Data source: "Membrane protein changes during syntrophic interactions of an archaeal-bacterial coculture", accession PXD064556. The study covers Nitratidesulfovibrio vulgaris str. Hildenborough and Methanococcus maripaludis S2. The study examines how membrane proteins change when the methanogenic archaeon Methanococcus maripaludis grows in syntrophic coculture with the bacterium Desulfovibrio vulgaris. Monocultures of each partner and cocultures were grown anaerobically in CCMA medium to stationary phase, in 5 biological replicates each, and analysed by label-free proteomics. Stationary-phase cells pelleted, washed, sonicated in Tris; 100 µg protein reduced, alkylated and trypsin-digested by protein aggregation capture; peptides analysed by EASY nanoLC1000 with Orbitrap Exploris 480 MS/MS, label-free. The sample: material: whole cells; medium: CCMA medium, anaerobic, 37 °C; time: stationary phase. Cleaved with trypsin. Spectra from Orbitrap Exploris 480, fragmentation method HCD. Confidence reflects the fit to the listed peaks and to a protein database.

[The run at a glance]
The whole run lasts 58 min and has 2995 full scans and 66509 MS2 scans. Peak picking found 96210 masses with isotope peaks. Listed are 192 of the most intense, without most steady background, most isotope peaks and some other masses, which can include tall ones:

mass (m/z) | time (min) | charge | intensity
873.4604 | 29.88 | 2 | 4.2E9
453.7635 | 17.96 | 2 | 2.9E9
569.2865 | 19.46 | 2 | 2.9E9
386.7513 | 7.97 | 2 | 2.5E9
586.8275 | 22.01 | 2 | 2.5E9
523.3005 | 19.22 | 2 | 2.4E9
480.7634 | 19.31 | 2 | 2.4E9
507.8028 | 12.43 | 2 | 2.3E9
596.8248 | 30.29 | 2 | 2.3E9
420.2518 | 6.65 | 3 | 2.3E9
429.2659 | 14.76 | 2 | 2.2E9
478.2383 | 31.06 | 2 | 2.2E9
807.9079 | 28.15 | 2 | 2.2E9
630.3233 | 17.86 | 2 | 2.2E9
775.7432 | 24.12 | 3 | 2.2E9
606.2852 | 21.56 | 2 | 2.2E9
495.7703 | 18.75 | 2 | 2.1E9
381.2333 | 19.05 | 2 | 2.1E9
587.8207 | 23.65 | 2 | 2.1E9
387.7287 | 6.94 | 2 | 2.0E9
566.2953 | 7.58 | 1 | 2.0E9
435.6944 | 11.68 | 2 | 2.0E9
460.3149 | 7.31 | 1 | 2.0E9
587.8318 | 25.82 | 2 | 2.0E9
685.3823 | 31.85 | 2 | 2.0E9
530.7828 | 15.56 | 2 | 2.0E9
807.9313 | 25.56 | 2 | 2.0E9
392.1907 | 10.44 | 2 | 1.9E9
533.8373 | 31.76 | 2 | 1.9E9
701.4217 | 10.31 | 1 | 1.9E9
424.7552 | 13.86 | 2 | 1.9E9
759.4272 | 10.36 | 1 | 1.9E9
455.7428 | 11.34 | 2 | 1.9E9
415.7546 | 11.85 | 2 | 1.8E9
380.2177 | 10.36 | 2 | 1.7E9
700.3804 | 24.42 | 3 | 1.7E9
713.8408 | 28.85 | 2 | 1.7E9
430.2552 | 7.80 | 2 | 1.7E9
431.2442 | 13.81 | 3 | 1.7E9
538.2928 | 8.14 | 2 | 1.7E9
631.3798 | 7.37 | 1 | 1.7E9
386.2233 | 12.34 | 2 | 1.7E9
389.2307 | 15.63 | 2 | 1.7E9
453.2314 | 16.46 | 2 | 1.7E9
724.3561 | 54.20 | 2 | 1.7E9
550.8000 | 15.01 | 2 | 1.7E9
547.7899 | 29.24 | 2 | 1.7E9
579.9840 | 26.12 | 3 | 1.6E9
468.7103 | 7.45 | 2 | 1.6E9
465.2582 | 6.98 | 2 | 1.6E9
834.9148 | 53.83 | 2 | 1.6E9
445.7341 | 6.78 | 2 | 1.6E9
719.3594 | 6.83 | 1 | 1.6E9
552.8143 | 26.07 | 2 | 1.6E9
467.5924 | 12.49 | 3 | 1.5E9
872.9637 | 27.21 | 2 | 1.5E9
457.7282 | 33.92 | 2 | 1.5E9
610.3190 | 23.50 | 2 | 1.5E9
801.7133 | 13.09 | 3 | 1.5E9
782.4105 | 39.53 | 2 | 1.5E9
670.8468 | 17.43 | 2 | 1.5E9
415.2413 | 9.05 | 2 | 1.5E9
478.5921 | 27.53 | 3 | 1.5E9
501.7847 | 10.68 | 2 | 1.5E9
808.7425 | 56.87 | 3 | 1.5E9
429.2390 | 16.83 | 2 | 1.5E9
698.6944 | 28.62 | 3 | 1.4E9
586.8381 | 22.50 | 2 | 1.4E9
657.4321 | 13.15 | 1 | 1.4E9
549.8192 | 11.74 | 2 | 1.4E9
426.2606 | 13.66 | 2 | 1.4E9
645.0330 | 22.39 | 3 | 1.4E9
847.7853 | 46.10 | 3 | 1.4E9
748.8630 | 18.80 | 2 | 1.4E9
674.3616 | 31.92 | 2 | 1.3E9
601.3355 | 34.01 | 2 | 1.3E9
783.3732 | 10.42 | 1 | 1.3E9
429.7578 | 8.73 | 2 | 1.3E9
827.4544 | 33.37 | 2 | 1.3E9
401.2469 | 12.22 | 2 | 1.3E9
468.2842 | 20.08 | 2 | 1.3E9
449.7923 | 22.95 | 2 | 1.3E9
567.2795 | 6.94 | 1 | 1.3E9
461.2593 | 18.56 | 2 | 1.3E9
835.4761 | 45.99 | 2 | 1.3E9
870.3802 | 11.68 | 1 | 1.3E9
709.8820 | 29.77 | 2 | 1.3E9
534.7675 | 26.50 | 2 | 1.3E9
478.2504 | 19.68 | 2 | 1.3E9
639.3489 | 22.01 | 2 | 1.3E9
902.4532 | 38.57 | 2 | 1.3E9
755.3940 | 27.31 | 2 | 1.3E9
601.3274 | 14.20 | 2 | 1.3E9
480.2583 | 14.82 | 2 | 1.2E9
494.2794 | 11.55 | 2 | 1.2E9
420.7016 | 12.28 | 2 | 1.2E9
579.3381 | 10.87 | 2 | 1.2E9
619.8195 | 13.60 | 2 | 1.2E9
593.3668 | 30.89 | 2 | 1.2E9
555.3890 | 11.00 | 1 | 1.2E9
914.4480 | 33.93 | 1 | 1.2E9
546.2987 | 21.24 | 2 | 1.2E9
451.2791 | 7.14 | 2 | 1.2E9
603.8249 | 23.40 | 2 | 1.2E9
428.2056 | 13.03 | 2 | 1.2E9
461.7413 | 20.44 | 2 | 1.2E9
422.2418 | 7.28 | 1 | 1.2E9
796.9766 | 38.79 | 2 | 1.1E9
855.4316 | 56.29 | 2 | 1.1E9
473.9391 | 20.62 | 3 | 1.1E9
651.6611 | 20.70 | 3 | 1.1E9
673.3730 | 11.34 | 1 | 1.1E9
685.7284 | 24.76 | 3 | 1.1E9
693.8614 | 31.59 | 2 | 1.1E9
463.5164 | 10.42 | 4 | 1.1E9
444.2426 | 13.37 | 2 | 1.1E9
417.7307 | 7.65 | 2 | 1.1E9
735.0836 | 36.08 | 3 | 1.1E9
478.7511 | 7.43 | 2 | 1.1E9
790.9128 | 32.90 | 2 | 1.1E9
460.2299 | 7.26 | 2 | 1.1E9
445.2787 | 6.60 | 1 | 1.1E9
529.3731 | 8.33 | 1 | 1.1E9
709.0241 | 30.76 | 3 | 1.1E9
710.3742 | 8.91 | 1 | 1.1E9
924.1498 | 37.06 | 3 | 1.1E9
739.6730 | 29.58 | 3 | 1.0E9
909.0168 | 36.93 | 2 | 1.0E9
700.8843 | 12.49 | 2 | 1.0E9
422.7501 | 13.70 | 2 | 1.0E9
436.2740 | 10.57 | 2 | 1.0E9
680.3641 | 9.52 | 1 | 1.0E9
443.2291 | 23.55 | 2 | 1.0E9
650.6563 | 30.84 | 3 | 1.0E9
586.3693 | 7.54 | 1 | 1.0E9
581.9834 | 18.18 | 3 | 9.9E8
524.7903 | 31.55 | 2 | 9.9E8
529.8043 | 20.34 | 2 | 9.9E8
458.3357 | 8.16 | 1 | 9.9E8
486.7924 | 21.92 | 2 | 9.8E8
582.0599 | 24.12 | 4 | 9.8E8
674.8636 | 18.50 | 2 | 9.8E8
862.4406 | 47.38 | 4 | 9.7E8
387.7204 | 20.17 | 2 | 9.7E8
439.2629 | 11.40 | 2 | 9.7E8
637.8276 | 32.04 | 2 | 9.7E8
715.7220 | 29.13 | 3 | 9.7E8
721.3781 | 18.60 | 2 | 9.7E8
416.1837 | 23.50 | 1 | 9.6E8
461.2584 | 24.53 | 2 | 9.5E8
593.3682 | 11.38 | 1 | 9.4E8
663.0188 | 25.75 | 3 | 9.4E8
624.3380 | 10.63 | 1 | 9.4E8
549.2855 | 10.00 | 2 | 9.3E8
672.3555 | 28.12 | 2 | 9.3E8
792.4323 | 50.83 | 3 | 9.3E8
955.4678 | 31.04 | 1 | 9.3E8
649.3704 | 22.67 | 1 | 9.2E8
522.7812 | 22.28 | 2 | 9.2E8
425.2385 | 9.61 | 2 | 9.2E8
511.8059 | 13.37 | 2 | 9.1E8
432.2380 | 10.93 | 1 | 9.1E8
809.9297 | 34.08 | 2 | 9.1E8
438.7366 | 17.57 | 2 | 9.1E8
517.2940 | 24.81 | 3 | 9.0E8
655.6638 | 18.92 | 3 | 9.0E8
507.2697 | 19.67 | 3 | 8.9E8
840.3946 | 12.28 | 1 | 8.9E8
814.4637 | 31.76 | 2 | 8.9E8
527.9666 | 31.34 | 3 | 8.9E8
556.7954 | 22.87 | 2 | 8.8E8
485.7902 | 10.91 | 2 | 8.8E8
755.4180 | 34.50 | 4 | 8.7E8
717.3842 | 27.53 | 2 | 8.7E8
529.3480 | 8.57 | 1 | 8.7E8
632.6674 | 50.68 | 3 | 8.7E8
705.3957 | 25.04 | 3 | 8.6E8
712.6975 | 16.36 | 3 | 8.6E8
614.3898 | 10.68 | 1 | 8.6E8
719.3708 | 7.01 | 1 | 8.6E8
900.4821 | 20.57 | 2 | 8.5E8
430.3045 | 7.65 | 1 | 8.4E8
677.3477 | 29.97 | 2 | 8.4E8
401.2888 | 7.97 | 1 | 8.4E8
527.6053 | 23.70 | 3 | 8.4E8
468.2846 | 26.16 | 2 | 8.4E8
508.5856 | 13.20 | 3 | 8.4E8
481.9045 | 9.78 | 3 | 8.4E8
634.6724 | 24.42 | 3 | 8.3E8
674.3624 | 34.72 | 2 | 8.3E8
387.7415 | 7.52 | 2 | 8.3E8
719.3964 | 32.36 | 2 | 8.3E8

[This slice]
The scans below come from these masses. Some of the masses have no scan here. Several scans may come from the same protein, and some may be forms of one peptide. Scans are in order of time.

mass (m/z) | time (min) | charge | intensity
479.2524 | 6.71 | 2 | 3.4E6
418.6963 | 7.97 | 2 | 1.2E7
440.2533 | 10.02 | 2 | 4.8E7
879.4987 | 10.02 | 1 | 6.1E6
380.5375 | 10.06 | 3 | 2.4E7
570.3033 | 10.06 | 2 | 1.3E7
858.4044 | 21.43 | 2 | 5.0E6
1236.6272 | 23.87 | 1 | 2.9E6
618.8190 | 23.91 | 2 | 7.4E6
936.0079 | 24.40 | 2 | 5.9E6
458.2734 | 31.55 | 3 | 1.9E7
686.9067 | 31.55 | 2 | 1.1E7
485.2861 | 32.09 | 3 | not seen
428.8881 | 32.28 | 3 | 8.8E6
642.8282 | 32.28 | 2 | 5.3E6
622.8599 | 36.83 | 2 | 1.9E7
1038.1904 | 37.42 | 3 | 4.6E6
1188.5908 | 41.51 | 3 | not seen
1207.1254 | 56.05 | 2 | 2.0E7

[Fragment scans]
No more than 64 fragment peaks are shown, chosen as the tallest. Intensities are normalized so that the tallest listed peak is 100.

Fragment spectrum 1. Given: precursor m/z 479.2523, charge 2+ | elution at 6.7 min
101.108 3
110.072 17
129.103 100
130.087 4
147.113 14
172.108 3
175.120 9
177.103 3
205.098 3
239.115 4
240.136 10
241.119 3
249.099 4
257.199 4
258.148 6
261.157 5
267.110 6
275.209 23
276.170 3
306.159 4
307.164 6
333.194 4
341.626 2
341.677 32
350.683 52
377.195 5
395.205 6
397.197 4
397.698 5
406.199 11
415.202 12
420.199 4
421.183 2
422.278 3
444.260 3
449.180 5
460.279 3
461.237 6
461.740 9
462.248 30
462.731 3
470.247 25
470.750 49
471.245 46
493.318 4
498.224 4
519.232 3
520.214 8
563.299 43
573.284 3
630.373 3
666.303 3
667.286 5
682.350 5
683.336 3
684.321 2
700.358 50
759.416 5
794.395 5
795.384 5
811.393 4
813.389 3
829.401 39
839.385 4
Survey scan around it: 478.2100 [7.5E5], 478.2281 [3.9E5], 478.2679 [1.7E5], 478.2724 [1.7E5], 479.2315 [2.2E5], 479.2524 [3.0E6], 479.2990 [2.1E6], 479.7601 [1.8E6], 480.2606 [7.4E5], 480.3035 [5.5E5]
Fragment assignments:
| m/z | ion |
|---|---|
| 175.120 | y1 |
| 306.159 | y2 |
| 462.248 | y4 |
| 563.299 | y5 |
| 700.358 | y6 |
| 350.683 | y6++ |
| 829.401 | y7 |
| 415.202 | y7++ |
| 258.148 | b2 |
| 395.205 | b3 |
| 682.350 | y6-H2O |
| 683.336 | y6-NH3 |
| 341.677 | y6-H2O++ |
| 811.393 | y7-H2O |
| 406.199 | y7-H2O++ |
| 240.136 | b2-H2O |
| 241.119 | b2-NH3 |
| 377.195 | b3-H2O |
| 101.108 | a1 |
| 470.247 | precursor-H2O++ |
| 239.115 | int(HT) |
| 249.099 | int(EH-H2O) |
| 267.110 | int(EH) |
| 110.072 | immonium H |
Best candidate: KEHTGVMR
Probability correct: 99%
Source protein: Uncharacterized protein (DVU_0817, Q72DW2, Nitratidesulfovibrio vulgaris)

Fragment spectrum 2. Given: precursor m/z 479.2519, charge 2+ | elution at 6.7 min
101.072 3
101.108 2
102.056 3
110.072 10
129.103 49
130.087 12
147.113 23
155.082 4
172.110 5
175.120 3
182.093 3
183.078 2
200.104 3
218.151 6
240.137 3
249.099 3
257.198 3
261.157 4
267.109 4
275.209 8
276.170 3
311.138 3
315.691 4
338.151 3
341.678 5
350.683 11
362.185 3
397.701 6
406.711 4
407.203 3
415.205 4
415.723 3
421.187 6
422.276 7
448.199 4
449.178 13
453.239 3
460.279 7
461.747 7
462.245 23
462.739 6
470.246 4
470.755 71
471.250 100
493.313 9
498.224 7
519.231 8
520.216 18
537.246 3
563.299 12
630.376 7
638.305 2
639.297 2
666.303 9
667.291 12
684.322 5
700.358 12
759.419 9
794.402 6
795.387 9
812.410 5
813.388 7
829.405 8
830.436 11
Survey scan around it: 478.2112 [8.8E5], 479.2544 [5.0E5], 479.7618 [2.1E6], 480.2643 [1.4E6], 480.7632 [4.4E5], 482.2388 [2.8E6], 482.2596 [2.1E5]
The same precursor as scan 1 and at about the same time. Recurring here: that scan's y1, y5, y6, y6++, y7 and y7++.
Fragment assignments:
| m/z | ion |
|---|---|
| 175.120 | y1 |
| 563.299 | y5 |
| 700.358 | y6 |
| 350.683 | y6++ |
| 829.405 | y7 |
| 415.205 | y7++ |
| 341.678 | y6-H2O++ |
| 240.137 | b2-H2O |
| 101.108 | a1 |
| 470.246 | precursor-H2O++ |
| 102.056 | immonium E |
| 110.072 | immonium H |
Best candidate: KEHTGVMR
Probability correct: 99%
Source protein: Uncharacterized protein (DVU_0817, Q72DW2, Nitratidesulfovibrio vulgaris)

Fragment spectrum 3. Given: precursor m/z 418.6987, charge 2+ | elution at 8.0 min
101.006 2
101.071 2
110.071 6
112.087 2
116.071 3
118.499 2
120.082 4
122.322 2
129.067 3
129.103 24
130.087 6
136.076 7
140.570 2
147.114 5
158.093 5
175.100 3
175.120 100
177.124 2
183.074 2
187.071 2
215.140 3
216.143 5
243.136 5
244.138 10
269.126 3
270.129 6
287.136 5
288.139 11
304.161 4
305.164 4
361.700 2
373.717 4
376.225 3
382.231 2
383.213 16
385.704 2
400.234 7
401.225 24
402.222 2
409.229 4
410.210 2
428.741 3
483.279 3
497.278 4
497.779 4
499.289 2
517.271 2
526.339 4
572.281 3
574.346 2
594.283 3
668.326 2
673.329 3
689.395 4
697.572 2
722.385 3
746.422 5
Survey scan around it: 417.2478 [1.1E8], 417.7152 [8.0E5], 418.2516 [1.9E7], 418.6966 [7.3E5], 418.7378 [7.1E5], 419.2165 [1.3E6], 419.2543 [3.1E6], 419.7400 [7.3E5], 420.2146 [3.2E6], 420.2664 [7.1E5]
Fragment assignments: -
Best candidate: unidentified

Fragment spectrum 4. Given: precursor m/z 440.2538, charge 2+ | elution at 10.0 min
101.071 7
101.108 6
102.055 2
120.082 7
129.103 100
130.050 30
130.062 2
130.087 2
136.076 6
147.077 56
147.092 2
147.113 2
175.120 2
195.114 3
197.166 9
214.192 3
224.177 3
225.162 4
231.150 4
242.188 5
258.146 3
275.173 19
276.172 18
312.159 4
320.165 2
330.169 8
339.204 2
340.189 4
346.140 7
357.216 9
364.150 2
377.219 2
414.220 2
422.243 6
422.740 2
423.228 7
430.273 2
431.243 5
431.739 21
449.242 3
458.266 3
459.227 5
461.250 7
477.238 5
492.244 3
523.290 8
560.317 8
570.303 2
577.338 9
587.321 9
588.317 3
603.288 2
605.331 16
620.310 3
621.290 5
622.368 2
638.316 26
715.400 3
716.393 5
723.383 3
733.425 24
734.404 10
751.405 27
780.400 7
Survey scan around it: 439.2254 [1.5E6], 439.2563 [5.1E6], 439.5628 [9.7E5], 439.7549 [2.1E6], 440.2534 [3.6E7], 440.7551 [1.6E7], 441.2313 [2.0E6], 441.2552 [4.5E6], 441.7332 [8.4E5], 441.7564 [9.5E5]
Fragment assignments:
| m/z | ion |
|---|---|
| 147.077 | y1 |
| 275.173 | y2 |
| 422.243 | y3 |
| 523.290 | y4 |
| 638.316 | y5 |
| 751.405 | y6 |
| 242.188 | b2 |
| 357.216 | b3 |
| 458.266 | b4 |
| 605.331 | b5 |
| 733.425 | b6 |
| 130.050 | y1-NH3 |
| 258.146 | y2-NH3 |
| 620.310 | y5-H2O |
| 621.290 | y5-NH3 |
| 224.177 | b2-H2O |
| 225.162 | b2-NH3 |
| 339.204 | b3-H2O |
| 340.189 | b3-NH3 |
| 587.321 | b5-H2O |
| 716.393 | b6-NH3 |
| 101.108 | a1 |
| 214.192 | a2 |
| 577.338 | a5 |
| 431.243 | precursor-H2O++ |
| 431.739 | precursor-NH3++ |
| 276.172 | int(FK) |
| 312.159 | int(LDT-H2O) |
| 330.169 | int(LDT) |
| 346.140 | int(DTF-H2O) |
| 364.150 | int(DTF) |
| 377.219 | int(TFK) |
| 477.238 | int(LDTF) |
| 492.244 | int(DTFK) |
| 101.071 | immonium Q |
| 120.082 | immonium F |
Best candidate: KLDTFKQ
Probability correct: 99%
Source protein: Uncharacterized protein (DVU_0817, Q72DW2, Nitratidesulfovibrio vulgaris)

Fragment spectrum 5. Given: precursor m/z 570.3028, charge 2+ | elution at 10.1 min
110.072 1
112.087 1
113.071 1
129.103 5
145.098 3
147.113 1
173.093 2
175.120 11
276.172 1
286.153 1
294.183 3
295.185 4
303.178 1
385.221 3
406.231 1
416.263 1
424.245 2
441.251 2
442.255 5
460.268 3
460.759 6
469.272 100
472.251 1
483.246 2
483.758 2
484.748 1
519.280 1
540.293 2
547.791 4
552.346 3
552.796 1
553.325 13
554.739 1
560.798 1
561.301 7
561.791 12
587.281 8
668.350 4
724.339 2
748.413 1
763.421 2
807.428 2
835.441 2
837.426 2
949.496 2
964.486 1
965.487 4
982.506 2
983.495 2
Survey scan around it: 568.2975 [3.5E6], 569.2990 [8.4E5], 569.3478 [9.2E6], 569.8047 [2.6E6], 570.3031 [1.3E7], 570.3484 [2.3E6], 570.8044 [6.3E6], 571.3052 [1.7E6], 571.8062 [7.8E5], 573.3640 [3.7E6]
Fragment assignments:
| m/z | ion |
|---|---|
| 175.120 | y1 |
| 303.178 | y2 |
| 416.263 | y3 |
| 553.325 | y4 |
| 668.350 | y5 |
| 469.272 | y7++ |
| 472.251 | b4 |
| 587.281 | b5 |
| 724.339 | b6 |
| 837.426 | b7 |
| 965.487 | b8 |
| 483.246 | b8++ |
| 286.153 | y2-NH3 |
| 807.428 | y6-NH3 |
| 460.268 | y7-H2O++ |
| 460.759 | y7-NH3++ |
| 561.301 | precursor-H2O++ |
| 561.791 | precursor-NH3++ |
| 385.221 | int(DIR) |
| 110.072 | immonium H |
| 112.087 | immonium R-NH3 |
Best candidate: SDIRDHLQR
Probability correct: 99%
Source protein: C4-type zinc finger protein, DksA/TraR family (DVU_0039, Q72G22, Nitratidesulfovibrio vulgaris)

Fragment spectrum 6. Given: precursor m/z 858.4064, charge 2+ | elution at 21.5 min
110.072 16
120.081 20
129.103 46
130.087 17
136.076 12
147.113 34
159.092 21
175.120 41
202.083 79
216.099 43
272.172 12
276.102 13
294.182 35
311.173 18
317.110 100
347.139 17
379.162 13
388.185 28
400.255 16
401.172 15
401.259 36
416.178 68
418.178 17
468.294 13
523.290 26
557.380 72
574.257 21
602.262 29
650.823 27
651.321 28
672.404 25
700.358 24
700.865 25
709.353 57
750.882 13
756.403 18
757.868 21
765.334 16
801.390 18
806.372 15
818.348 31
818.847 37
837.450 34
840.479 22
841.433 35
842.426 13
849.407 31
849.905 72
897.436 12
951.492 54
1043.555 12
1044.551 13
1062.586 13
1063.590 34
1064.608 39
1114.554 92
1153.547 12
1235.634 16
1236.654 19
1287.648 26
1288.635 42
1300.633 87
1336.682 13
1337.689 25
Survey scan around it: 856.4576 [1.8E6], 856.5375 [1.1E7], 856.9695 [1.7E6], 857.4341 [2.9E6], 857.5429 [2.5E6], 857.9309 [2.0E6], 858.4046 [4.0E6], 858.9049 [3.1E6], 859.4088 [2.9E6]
Fragment assignments:
| m/z | ion |
|---|---|
| 147.113 | y1 |
| 294.182 | y2 |
| 523.290 | y4 |
| 709.353 | y6 |
| 837.450 | y7 |
| 951.492 | y8 |
| 1114.554 | y9 |
| 1300.633 | y10 |
| 650.823 | y10++ |
| 700.358 | y11++ |
| 757.868 | y12++ |
| 801.390 | y13++ |
| 202.083 | b2 |
| 317.110 | b3 |
| 416.178 | b4 |
| 602.262 | b5 |
| 129.103 | y1-H2O |
| 130.087 | y1-NH3 |
| 388.185 | a4 |
| 849.407 | precursor-H2O++ |
| 120.081 | immonium F |
| 136.076 | immonium Y |
| 159.092 | immonium W |
| 651.321 | y10++ isotope |
| 700.865 | y11++ isotope |
Best candidate: NSDVWYNKGETQFK
Probability correct: 99%
Source protein: Uncharacterized protein (MMP0276, Q6M0J4, Methanococcus maripaludis)

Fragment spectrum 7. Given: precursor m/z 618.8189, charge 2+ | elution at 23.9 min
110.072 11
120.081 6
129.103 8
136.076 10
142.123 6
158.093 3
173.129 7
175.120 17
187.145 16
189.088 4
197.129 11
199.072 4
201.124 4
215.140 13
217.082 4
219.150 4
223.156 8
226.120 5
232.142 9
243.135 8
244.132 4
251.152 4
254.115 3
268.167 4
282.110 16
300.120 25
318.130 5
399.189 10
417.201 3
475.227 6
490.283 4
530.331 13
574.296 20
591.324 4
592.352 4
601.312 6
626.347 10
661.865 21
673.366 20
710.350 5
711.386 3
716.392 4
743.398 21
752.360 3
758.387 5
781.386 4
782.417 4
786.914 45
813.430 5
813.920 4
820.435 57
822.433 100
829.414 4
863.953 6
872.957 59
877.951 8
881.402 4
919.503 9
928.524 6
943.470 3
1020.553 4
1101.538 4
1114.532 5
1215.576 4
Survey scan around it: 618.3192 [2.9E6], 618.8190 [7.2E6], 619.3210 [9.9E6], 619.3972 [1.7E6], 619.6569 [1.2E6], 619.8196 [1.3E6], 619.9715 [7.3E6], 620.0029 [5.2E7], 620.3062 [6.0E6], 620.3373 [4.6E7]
Fragment assignments:
| m/z | ion |
|---|---|
| 175.120 | y1 |
| 232.142 | y2 |
| 475.227 | y4 |
| 574.296 | y5 |
| 673.366 | y6 |
| 820.435 | y7 |
| 919.503 | y8 |
| 1020.553 | y9 |
| 217.082 | b2 |
| 318.130 | b3 |
| 417.201 | b4 |
| 158.093 | y1-NH3 |
| 199.072 | b2-H2O |
| 300.120 | b3-H2O |
| 399.189 | b4-H2O |
| 189.088 | a2 |
| 120.081 | immonium F |
Best candidate: DTTVFVVQDGR
Probability correct: 99%
Source protein: Uncharacterized protein (DVU_0817, Q72DW2, Nitratidesulfovibrio vulgaris)
Probably co-isolated: HIIEVYSANAYKYER, charge 3, m/z 619.32; its peaks: b2 251.152, b5 592.352, y5 758.387, y7 943.470, y9 1101.538

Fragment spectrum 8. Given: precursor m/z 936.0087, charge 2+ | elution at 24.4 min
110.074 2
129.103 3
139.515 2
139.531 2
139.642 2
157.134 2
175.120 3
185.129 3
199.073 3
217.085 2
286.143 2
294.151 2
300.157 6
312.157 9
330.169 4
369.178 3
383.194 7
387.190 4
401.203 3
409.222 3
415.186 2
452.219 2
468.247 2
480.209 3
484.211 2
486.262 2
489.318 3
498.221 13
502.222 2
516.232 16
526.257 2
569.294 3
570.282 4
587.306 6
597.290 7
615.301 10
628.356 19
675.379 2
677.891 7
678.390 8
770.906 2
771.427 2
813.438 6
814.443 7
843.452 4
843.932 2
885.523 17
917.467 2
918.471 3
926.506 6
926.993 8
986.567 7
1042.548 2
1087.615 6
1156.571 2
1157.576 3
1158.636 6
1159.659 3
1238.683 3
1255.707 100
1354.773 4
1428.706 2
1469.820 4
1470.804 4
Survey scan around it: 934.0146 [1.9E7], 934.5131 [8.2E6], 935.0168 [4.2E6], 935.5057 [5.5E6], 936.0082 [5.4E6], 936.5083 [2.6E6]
Fragment assignments: -
Best candidate: no peptide assigned

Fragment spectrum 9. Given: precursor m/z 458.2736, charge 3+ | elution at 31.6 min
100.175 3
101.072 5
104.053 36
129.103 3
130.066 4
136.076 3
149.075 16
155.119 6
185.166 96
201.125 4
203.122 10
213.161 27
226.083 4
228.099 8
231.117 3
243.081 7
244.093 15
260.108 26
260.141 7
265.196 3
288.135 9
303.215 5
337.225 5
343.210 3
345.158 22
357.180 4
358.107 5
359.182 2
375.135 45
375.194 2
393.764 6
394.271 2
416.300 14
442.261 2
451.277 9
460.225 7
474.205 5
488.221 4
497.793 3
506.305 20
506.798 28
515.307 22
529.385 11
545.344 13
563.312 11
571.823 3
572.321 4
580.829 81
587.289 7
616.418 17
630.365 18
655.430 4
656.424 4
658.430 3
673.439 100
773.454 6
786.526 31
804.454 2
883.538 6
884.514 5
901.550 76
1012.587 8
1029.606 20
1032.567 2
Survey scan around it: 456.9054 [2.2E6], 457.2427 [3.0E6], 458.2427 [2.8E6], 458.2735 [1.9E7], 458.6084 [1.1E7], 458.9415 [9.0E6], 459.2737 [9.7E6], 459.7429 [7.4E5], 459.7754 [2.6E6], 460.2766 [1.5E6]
Fragment assignments:
| m/z | ion |
|---|---|
| 303.215 | y2 |
| 416.300 | y3 |
| 529.385 | y4 |
| 265.196 | y4++ |
| 616.418 | y5 |
| 673.439 | y6 |
| 337.225 | y6++ |
| 786.526 | y7 |
| 393.764 | y7++ |
| 901.550 | y8 |
| 451.277 | y8++ |
| 1029.606 | y9 |
| 515.307 | y9++ |
| 580.829 | y10++ |
| 630.365 | y11++ |
| 213.161 | b2 |
| 587.289 | b5 |
| 129.103 | y1-H2O |
| 655.430 | y6-H2O |
| 883.538 | y8-H2O |
| 1012.587 | y9-NH3 |
| 506.305 | y9-H2O++ |
| 506.798 | y9-NH3++ |
| 571.823 | y10-H2O++ |
| 572.321 | y10-NH3++ |
| 185.166 | a2 |
| 201.125 | int(SI) |
| 203.122 | int(VM-CO) |
| 231.117 | int(VM) |
| 244.093 | int(QD) |
| 260.108 | int(MQ) |
| 357.180 | int(QDI) |
| 375.135 | int(MQD) |
| 474.205 | int(VMQD) |
| 488.221 | int(MQDI) |
| 101.072 | immonium Q |
| 104.053 | immonium M |
Best candidate: LVMQDIGSILRK
Probability correct: 99%
Source protein: Uncharacterized protein (DVU_0817, Q72DW2, Nitratidesulfovibrio vulgaris)

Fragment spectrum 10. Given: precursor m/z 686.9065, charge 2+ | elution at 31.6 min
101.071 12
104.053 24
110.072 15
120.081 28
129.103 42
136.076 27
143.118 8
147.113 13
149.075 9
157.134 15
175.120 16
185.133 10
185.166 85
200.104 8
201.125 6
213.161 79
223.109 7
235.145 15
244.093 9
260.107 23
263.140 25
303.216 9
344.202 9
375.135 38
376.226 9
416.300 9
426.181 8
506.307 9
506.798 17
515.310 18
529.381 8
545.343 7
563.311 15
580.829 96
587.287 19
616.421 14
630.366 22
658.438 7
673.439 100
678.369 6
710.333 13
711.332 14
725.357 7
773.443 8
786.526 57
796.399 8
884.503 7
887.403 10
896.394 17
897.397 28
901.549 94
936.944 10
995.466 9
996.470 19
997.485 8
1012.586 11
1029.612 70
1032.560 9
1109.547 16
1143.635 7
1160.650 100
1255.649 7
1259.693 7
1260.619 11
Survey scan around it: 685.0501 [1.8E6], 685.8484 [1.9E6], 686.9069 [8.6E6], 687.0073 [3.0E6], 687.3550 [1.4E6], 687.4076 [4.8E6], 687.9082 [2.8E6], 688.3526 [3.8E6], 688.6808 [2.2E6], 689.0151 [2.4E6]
The same neutral mass as scan 9, in a different charge state and at about the same time. Shared peaks include scan 9's y5, y6, y7, y8, y9, y9++, y10++ and y11++.
Fragment assignments:
| m/z | ion |
|---|---|
| 147.113 | y1 |
| 303.216 | y2 |
| 416.300 | y3 |
| 529.381 | y4 |
| 616.421 | y5 |
| 673.439 | y6 |
| 786.526 | y7 |
| 901.549 | y8 |
| 1029.612 | y9 |
| 515.310 | y9++ |
| 1160.650 | y10 |
| 580.829 | y10++ |
| 630.366 | y11++ |
| 213.161 | b2 |
| 344.202 | b3 |
| 587.287 | b5 |
| 129.103 | y1-H2O |
| 1012.586 | y9-NH3 |
| 506.307 | y9-H2O++ |
| 506.798 | y9-NH3++ |
| 1143.635 | y10-NH3 |
| 185.166 | a2 |
| 201.125 | int(SI) |
| 244.093 | int(QD) |
| 260.107 | int(MQ) |
| 375.135 | int(MQD) |
| 101.071 | immonium Q |
| 104.053 | immonium M |
Best candidate: LVMQDIGSILRK
Probability correct: 99%
Source protein: Uncharacterized protein (DVU_0817, Q72DW2, Nitratidesulfovibrio vulgaris)

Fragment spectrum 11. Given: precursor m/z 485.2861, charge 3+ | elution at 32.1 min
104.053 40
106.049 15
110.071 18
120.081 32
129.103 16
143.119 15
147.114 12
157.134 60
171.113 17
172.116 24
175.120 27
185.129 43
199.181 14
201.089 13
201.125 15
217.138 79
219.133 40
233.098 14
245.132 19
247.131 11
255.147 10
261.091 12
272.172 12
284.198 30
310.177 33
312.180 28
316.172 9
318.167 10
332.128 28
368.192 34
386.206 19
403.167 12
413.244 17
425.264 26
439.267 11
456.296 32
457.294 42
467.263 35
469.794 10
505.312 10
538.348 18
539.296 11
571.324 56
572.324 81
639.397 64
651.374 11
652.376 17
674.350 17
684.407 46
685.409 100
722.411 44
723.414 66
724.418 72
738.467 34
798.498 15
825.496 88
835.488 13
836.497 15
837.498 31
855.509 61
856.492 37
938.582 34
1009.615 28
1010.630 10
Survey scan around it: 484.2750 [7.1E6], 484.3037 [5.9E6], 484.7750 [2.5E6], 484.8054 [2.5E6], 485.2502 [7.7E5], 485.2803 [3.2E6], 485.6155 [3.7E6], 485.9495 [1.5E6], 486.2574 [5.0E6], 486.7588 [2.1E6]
Fragment assignments:
| m/z | ion |
|---|---|
| 175.120 | y1 |
| 312.180 | y2 |
| 425.264 | y3 |
| 538.348 | y4 |
| 639.397 | y5 |
| 738.467 | y6 |
| 825.496 | y7 |
| 938.582 | y8 |
| 469.794 | y8++ |
| 1009.615 | y9 |
| 505.312 | y9++ |
| 185.129 | b2 |
| 157.134 | a2 |
| 316.172 | int(MAL) |
| 332.128 | int(AEM) |
| 403.167 | int(AEMA) |
| 104.053 | immonium M |
| 110.071 | immonium H |
Best candidate: LAEMALSVTLLHR
Probability correct: 90%
Source protein: C4-type zinc finger protein, DksA/TraR family (DVU_0039, Q72G22, Nitratidesulfovibrio vulgaris)
Probably co-isolated: LGIIDALPR, charge 2, m/z 484.30; its peaks: b2 171.113, y2 272.172, b3 284.198, y4 456.296, y5 571.324, y6 684.407

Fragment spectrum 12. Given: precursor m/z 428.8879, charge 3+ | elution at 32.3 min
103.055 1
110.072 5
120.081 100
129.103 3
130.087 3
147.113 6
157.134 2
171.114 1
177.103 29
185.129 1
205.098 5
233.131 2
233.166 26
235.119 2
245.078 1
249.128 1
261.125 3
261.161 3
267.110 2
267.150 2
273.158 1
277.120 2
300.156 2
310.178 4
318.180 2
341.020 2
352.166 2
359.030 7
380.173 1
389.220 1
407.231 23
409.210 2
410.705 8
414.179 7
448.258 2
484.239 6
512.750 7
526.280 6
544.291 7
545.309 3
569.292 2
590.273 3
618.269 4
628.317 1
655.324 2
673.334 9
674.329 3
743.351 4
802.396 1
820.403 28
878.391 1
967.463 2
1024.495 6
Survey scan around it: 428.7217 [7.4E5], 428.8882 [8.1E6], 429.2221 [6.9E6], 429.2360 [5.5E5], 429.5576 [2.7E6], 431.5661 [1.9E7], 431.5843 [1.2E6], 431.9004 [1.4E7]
Fragment assignments:
| m/z | ion |
|---|---|
| 147.113 | y1 |
| 310.178 | y2 |
| 407.231 | y3 |
| 544.291 | y4 |
| 673.334 | y5 |
| 820.403 | y6 |
| 410.705 | y6++ |
| 967.463 | y7 |
| 484.239 | y7++ |
| 1024.495 | y8 |
| 512.750 | y8++ |
| 569.292 | y9++ |
| 261.161 | b2 |
| 318.180 | b3 |
| 129.103 | y1-H2O |
| 130.087 | y1-NH3 |
| 389.220 | y3-H2O |
| 526.280 | y4-H2O |
| 655.324 | y5-H2O |
| 802.396 | y6-H2O |
| 233.166 | a2 |
| 171.114 | int(LG) |
| 177.103 | int(GF-CO) |
| 205.098 | int(GF) |
| 233.131 | int(PY-CO) |
| 235.119 | int(HP) |
| 261.125 | int(PY) |
| 267.110 | int(EH) |
| 277.120 | int(FE) |
| 352.166 | int(GFF) |
| 414.179 | int(FEH) |
| 110.072 | immonium H |
| 120.081 | immonium F |
Best candidate: FLGFFEHPYK
Probability correct: 99%
Source protein: Uncharacterized protein (DVU_0817, Q72DW2, Nitratidesulfovibrio vulgaris)

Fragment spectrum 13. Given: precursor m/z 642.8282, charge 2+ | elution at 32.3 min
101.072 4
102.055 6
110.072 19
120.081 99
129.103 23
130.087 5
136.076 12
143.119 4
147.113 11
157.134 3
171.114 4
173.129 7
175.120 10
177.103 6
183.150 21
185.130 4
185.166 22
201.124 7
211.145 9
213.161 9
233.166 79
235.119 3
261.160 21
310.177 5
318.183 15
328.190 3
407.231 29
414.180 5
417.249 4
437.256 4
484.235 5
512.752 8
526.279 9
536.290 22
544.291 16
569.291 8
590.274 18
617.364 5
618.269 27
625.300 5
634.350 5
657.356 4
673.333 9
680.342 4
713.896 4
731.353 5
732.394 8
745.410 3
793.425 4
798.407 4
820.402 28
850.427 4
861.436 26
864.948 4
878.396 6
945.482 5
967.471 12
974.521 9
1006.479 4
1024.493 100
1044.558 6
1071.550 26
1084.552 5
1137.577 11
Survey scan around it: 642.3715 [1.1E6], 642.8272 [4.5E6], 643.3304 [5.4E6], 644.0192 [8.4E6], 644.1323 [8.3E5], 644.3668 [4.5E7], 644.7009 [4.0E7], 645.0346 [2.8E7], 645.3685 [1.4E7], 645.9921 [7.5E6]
Same neutral mass as scan 12, in a different charge state and at about the same time. Recurring here: scan 12's y4, y5, y6, y7, y7++, y8, y8++ and y9++.
Fragment assignments:
| m/z | ion |
|---|---|
| 147.113 | y1 |
| 310.177 | y2 |
| 407.231 | y3 |
| 544.291 | y4 |
| 673.333 | y5 |
| 820.402 | y6 |
| 967.471 | y7 |
| 484.235 | y7++ |
| 1024.493 | y8 |
| 512.752 | y8++ |
| 1137.577 | y9 |
| 569.291 | y9++ |
| 261.160 | b2 |
| 318.183 | b3 |
| 129.103 | y1-H2O |
| 130.087 | y1-NH3 |
| 526.279 | y4-H2O |
| 1006.479 | y8-H2O |
| 233.166 | a2 |
| 143.119 | int(LG-CO) |
| 171.114 | int(LG) |
| 235.119 | int(HP) |
| 414.180 | int(FEH) |
| 102.055 | immonium E |
| 110.072 | immonium H |
| 120.081 | immonium F |
| 136.076 | immonium Y |
Best candidate: FLGFFEHPYK
Probability correct: 99%
Source protein: Uncharacterized protein (DVU_0817, Q72DW2, Nitratidesulfovibrio vulgaris)

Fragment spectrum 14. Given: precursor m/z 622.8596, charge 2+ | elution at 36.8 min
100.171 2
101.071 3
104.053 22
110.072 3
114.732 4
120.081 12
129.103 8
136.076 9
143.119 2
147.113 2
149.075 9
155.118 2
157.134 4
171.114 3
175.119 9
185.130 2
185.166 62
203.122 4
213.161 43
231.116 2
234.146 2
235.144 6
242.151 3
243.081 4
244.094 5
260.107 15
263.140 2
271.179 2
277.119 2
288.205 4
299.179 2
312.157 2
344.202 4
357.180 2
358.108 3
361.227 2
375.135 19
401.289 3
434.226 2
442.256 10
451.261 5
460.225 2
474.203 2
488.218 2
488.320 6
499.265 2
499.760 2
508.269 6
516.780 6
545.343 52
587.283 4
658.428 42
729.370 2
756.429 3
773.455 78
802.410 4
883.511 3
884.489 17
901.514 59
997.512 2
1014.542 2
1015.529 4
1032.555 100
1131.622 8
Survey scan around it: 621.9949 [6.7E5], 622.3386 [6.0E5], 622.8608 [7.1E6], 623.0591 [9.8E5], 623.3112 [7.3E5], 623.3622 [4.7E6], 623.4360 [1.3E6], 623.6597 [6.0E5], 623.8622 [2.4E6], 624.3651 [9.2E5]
Compared with scan 10, the neutral mass is about 128.09 Da lighter. Shared peaks include that scan's b2, b3 and b5. Moved by the same mass: that scan's y2 to 175.119 (y1 here), y3 to 288.205 (y2 here), y4 to 401.289 (y3 here), y5 to 488.320 (y4 here), y6 to 545.343 (y5 here).
Fragment assignments:
| m/z | ion |
|---|---|
| 175.119 | y1 |
| 288.205 | y2 |
| 401.289 | y3 |
| 488.320 | y4 |
| 545.343 | y5 |
| 658.428 | y6 |
| 773.455 | y7 |
| 901.514 | y8 |
| 451.261 | y8++ |
| 1032.555 | y9 |
| 516.780 | y9++ |
| 1131.622 | y10 |
| 213.161 | b2 |
| 344.202 | b3 |
| 587.283 | b5 |
| 271.179 | y2-NH3 |
| 756.429 | y7-NH3 |
| 883.511 | y8-H2O |
| 884.489 | y8-NH3 |
| 442.256 | y8-H2O++ |
| 1014.542 | y9-H2O |
| 1015.529 | y9-NH3 |
| 508.269 | y9-NH3++ |
| 185.166 | a2 |
| 143.119 | int(IG-CO) |
| 171.114 | int(IG) |
| 203.122 | int(VM-CO) |
| 231.116 | int(VM) |
| 244.094 | int(QD) |
| 260.107 | int(MQ) |
| 357.180 | int(QDI) |
| 375.135 | int(MQD) |
| 474.203 | int(VMQD) |
| 488.218 | int(MQDI) |
| 101.071 | immonium Q |
| 104.053 | immonium M |
Best candidate: LVMQDIGSILR
Probability correct: 99%
Source protein: Uncharacterized protein (DVU_0817, Q72DW2, Nitratidesulfovibrio vulgaris)

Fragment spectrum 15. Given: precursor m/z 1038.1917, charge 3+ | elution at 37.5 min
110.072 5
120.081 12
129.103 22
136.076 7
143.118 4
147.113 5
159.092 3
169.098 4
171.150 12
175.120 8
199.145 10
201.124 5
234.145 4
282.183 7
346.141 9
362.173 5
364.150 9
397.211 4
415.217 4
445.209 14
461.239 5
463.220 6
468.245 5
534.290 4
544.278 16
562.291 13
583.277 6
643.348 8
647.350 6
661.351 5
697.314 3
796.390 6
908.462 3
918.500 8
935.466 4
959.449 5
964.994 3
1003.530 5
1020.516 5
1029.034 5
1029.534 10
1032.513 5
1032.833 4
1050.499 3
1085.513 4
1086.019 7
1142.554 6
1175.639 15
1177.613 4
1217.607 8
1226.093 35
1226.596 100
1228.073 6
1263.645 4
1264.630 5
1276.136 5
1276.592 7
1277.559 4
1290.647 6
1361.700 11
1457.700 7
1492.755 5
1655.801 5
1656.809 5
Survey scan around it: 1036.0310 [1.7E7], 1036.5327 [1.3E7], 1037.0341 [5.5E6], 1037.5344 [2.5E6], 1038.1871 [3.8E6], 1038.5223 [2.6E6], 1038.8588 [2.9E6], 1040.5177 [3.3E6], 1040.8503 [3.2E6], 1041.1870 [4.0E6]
Fragment assignments:
| m/z | ion |
|---|---|
| 175.120 | y1 |
| 647.350 | y5 |
| 918.500 | y8 |
| 1175.639 | y11 |
| 1290.647 | y12 |
| 1361.700 | y13 |
| 1492.755 | y14 |
| 1655.801 | y15 |
| 935.466 | y17++ |
| 1050.499 | y19++ |
| 1086.019 | y20++ |
| 1142.554 | y21++ |
| 1226.596 | y23++ |
| 1276.136 | y24++ |
| 199.145 | b2 |
| 461.239 | b4 |
| 562.291 | b5 |
| 661.351 | b6 |
| 1457.700 | b14 |
| 544.278 | b5-H2O |
| 643.348 | b6-H2O |
| 171.150 | a2 |
| 1032.513 | precursor-NH3+++ |
| 169.098 | int(PA) |
| 201.124 | int(TV) |
| 282.183 | int(PAL) |
| 346.141 | int(FDT-H2O) |
| 362.173 | int(VFD) |
| 364.150 | int(FDT) |
| 463.220 | int(VFDT) |
| 468.245 | int(PALAD) |
| 583.277 | int(PALADD) |
| 120.081 | immonium F |
| 136.076 | immonium Y |
| 1656.809 | y15 isotope |
Best candidate: VVFDTVPALADDN(deam)VYMADGSIGTITNKER
Probability correct: 80%
Lower-ranked matches: VVFDTVPALADDNVYMADGSIGTITNKER picked at isotope +1 (confidence 5%); other (confidence 15%)
The 1 Da shift has two readings: isotope or deamidation.
Source protein: Uncharacterized protein (DVU_0817, Q72DW2, Nitratidesulfovibrio vulgaris)

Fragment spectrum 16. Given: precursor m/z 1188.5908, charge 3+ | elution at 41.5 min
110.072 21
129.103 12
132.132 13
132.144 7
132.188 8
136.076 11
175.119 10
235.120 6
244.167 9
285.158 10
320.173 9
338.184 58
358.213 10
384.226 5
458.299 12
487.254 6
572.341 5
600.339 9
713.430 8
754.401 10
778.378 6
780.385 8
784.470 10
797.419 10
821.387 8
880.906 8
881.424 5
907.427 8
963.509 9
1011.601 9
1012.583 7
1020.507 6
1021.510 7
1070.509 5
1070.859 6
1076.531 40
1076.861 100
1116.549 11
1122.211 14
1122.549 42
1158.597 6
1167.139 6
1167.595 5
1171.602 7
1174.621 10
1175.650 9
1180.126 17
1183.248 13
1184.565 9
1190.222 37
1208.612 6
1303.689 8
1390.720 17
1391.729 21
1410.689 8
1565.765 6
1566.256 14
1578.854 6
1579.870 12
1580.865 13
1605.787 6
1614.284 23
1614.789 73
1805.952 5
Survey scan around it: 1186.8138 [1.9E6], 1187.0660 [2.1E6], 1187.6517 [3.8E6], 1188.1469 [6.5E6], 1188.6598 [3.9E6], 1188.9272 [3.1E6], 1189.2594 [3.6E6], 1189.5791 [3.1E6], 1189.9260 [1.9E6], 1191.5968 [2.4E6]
Fragment assignments:
| m/z | ion |
|---|---|
| 244.167 | y2 |
| 358.213 | y3 |
| 487.254 | y4 |
| 600.339 | y5 |
| 713.430 | y6 |
| 784.470 | y7 |
| 1011.601 | y9 |
| 1303.689 | y11 |
| 1390.720 | y12 |
| 778.378 | b7 |
| 907.427 | b8 |
| 1020.507 | b9 |
| 129.103 | y1-H2O |
| 235.120 | y4-H2O++ |
| 384.226 | y7-NH3++ |
| 136.076 | immonium Y |
| 1021.510 | b9 isotope |
| 1391.729 | y12 isotope |
Best candidate: SYNDKGLELYNQGNYVDSISEYNLALLENPK
Probability correct: 90%
Source protein: Uncharacterized protein (MMP0276, Q6M0J4, Methanococcus maripaludis)

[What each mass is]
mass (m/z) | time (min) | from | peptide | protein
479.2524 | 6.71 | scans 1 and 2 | KEHTGVMR | Uncharacterized protein (Q72DW2)
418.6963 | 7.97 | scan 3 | unlabelled | -
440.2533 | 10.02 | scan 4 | KLDTFKQ | Uncharacterized protein (Q72DW2)
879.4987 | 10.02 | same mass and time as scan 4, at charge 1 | KLDTFKQ | Uncharacterized protein (Q72DW2)
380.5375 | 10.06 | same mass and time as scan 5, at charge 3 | SDIRDHLQR | C4-type zinc finger protein, DksA/TraR family (Q72G22)
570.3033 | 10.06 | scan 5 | SDIRDHLQR | C4-type zinc finger protein, DksA/TraR family (Q72G22)
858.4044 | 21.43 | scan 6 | NSDVWYNKGETQFK | Uncharacterized protein (Q6M0J4)
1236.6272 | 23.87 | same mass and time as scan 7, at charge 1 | DTTVFVVQDGR | Uncharacterized protein (Q72DW2)
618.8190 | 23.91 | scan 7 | DTTVFVVQDGR | Uncharacterized protein (Q72DW2)
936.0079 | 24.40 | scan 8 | unlabelled | -
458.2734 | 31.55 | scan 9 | LVMQDIGSILRK | Uncharacterized protein (Q72DW2)
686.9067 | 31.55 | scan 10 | LVMQDIGSILRK | Uncharacterized protein (Q72DW2)
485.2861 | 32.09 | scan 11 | LAEMALSVTLLHR | C4-type zinc finger protein, DksA/TraR family (Q72G22)
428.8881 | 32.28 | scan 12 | FLGFFEHPYK | Uncharacterized protein (Q72DW2)
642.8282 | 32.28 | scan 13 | FLGFFEHPYK | Uncharacterized protein (Q72DW2)
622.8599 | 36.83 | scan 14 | LVMQDIGSILR | Uncharacterized protein (Q72DW2)
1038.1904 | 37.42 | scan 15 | VVFDTVPALADDN(deam)VYMADGSIGTITNKER (uncertain) | Uncharacterized protein (Q72DW2)
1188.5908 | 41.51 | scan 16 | SYNDKGLELYNQGNYVDSISEYNLALLENPK | Uncharacterized protein (Q6M0J4)
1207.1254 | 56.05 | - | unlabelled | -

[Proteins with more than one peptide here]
- Scans 1, 2, 4, 7, 9, 10, 12, 13, 14 and 15: 7 peptides of Uncharacterized protein (DVU_0817, Q72DW2, Nitratidesulfovibrio vulgaris). These scans cover residues 26-64, 77-95, 130-141 and 149-155 of its 155 residues.
- Scans 5 and 11: 2 peptides of C4-type zinc finger protein, DksA/TraR family (DVU_0039, Q72G22, Nitratidesulfovibrio vulgaris). These scans cover residues 61-69 and 96-108 of its 176 residues.
- Scans 6 and 16: 2 peptides of Uncharacterized protein (MMP0276, Q6M0J4, Methanococcus maripaludis). These scans cover residues 27-57 and 160-173 of its 344 residues.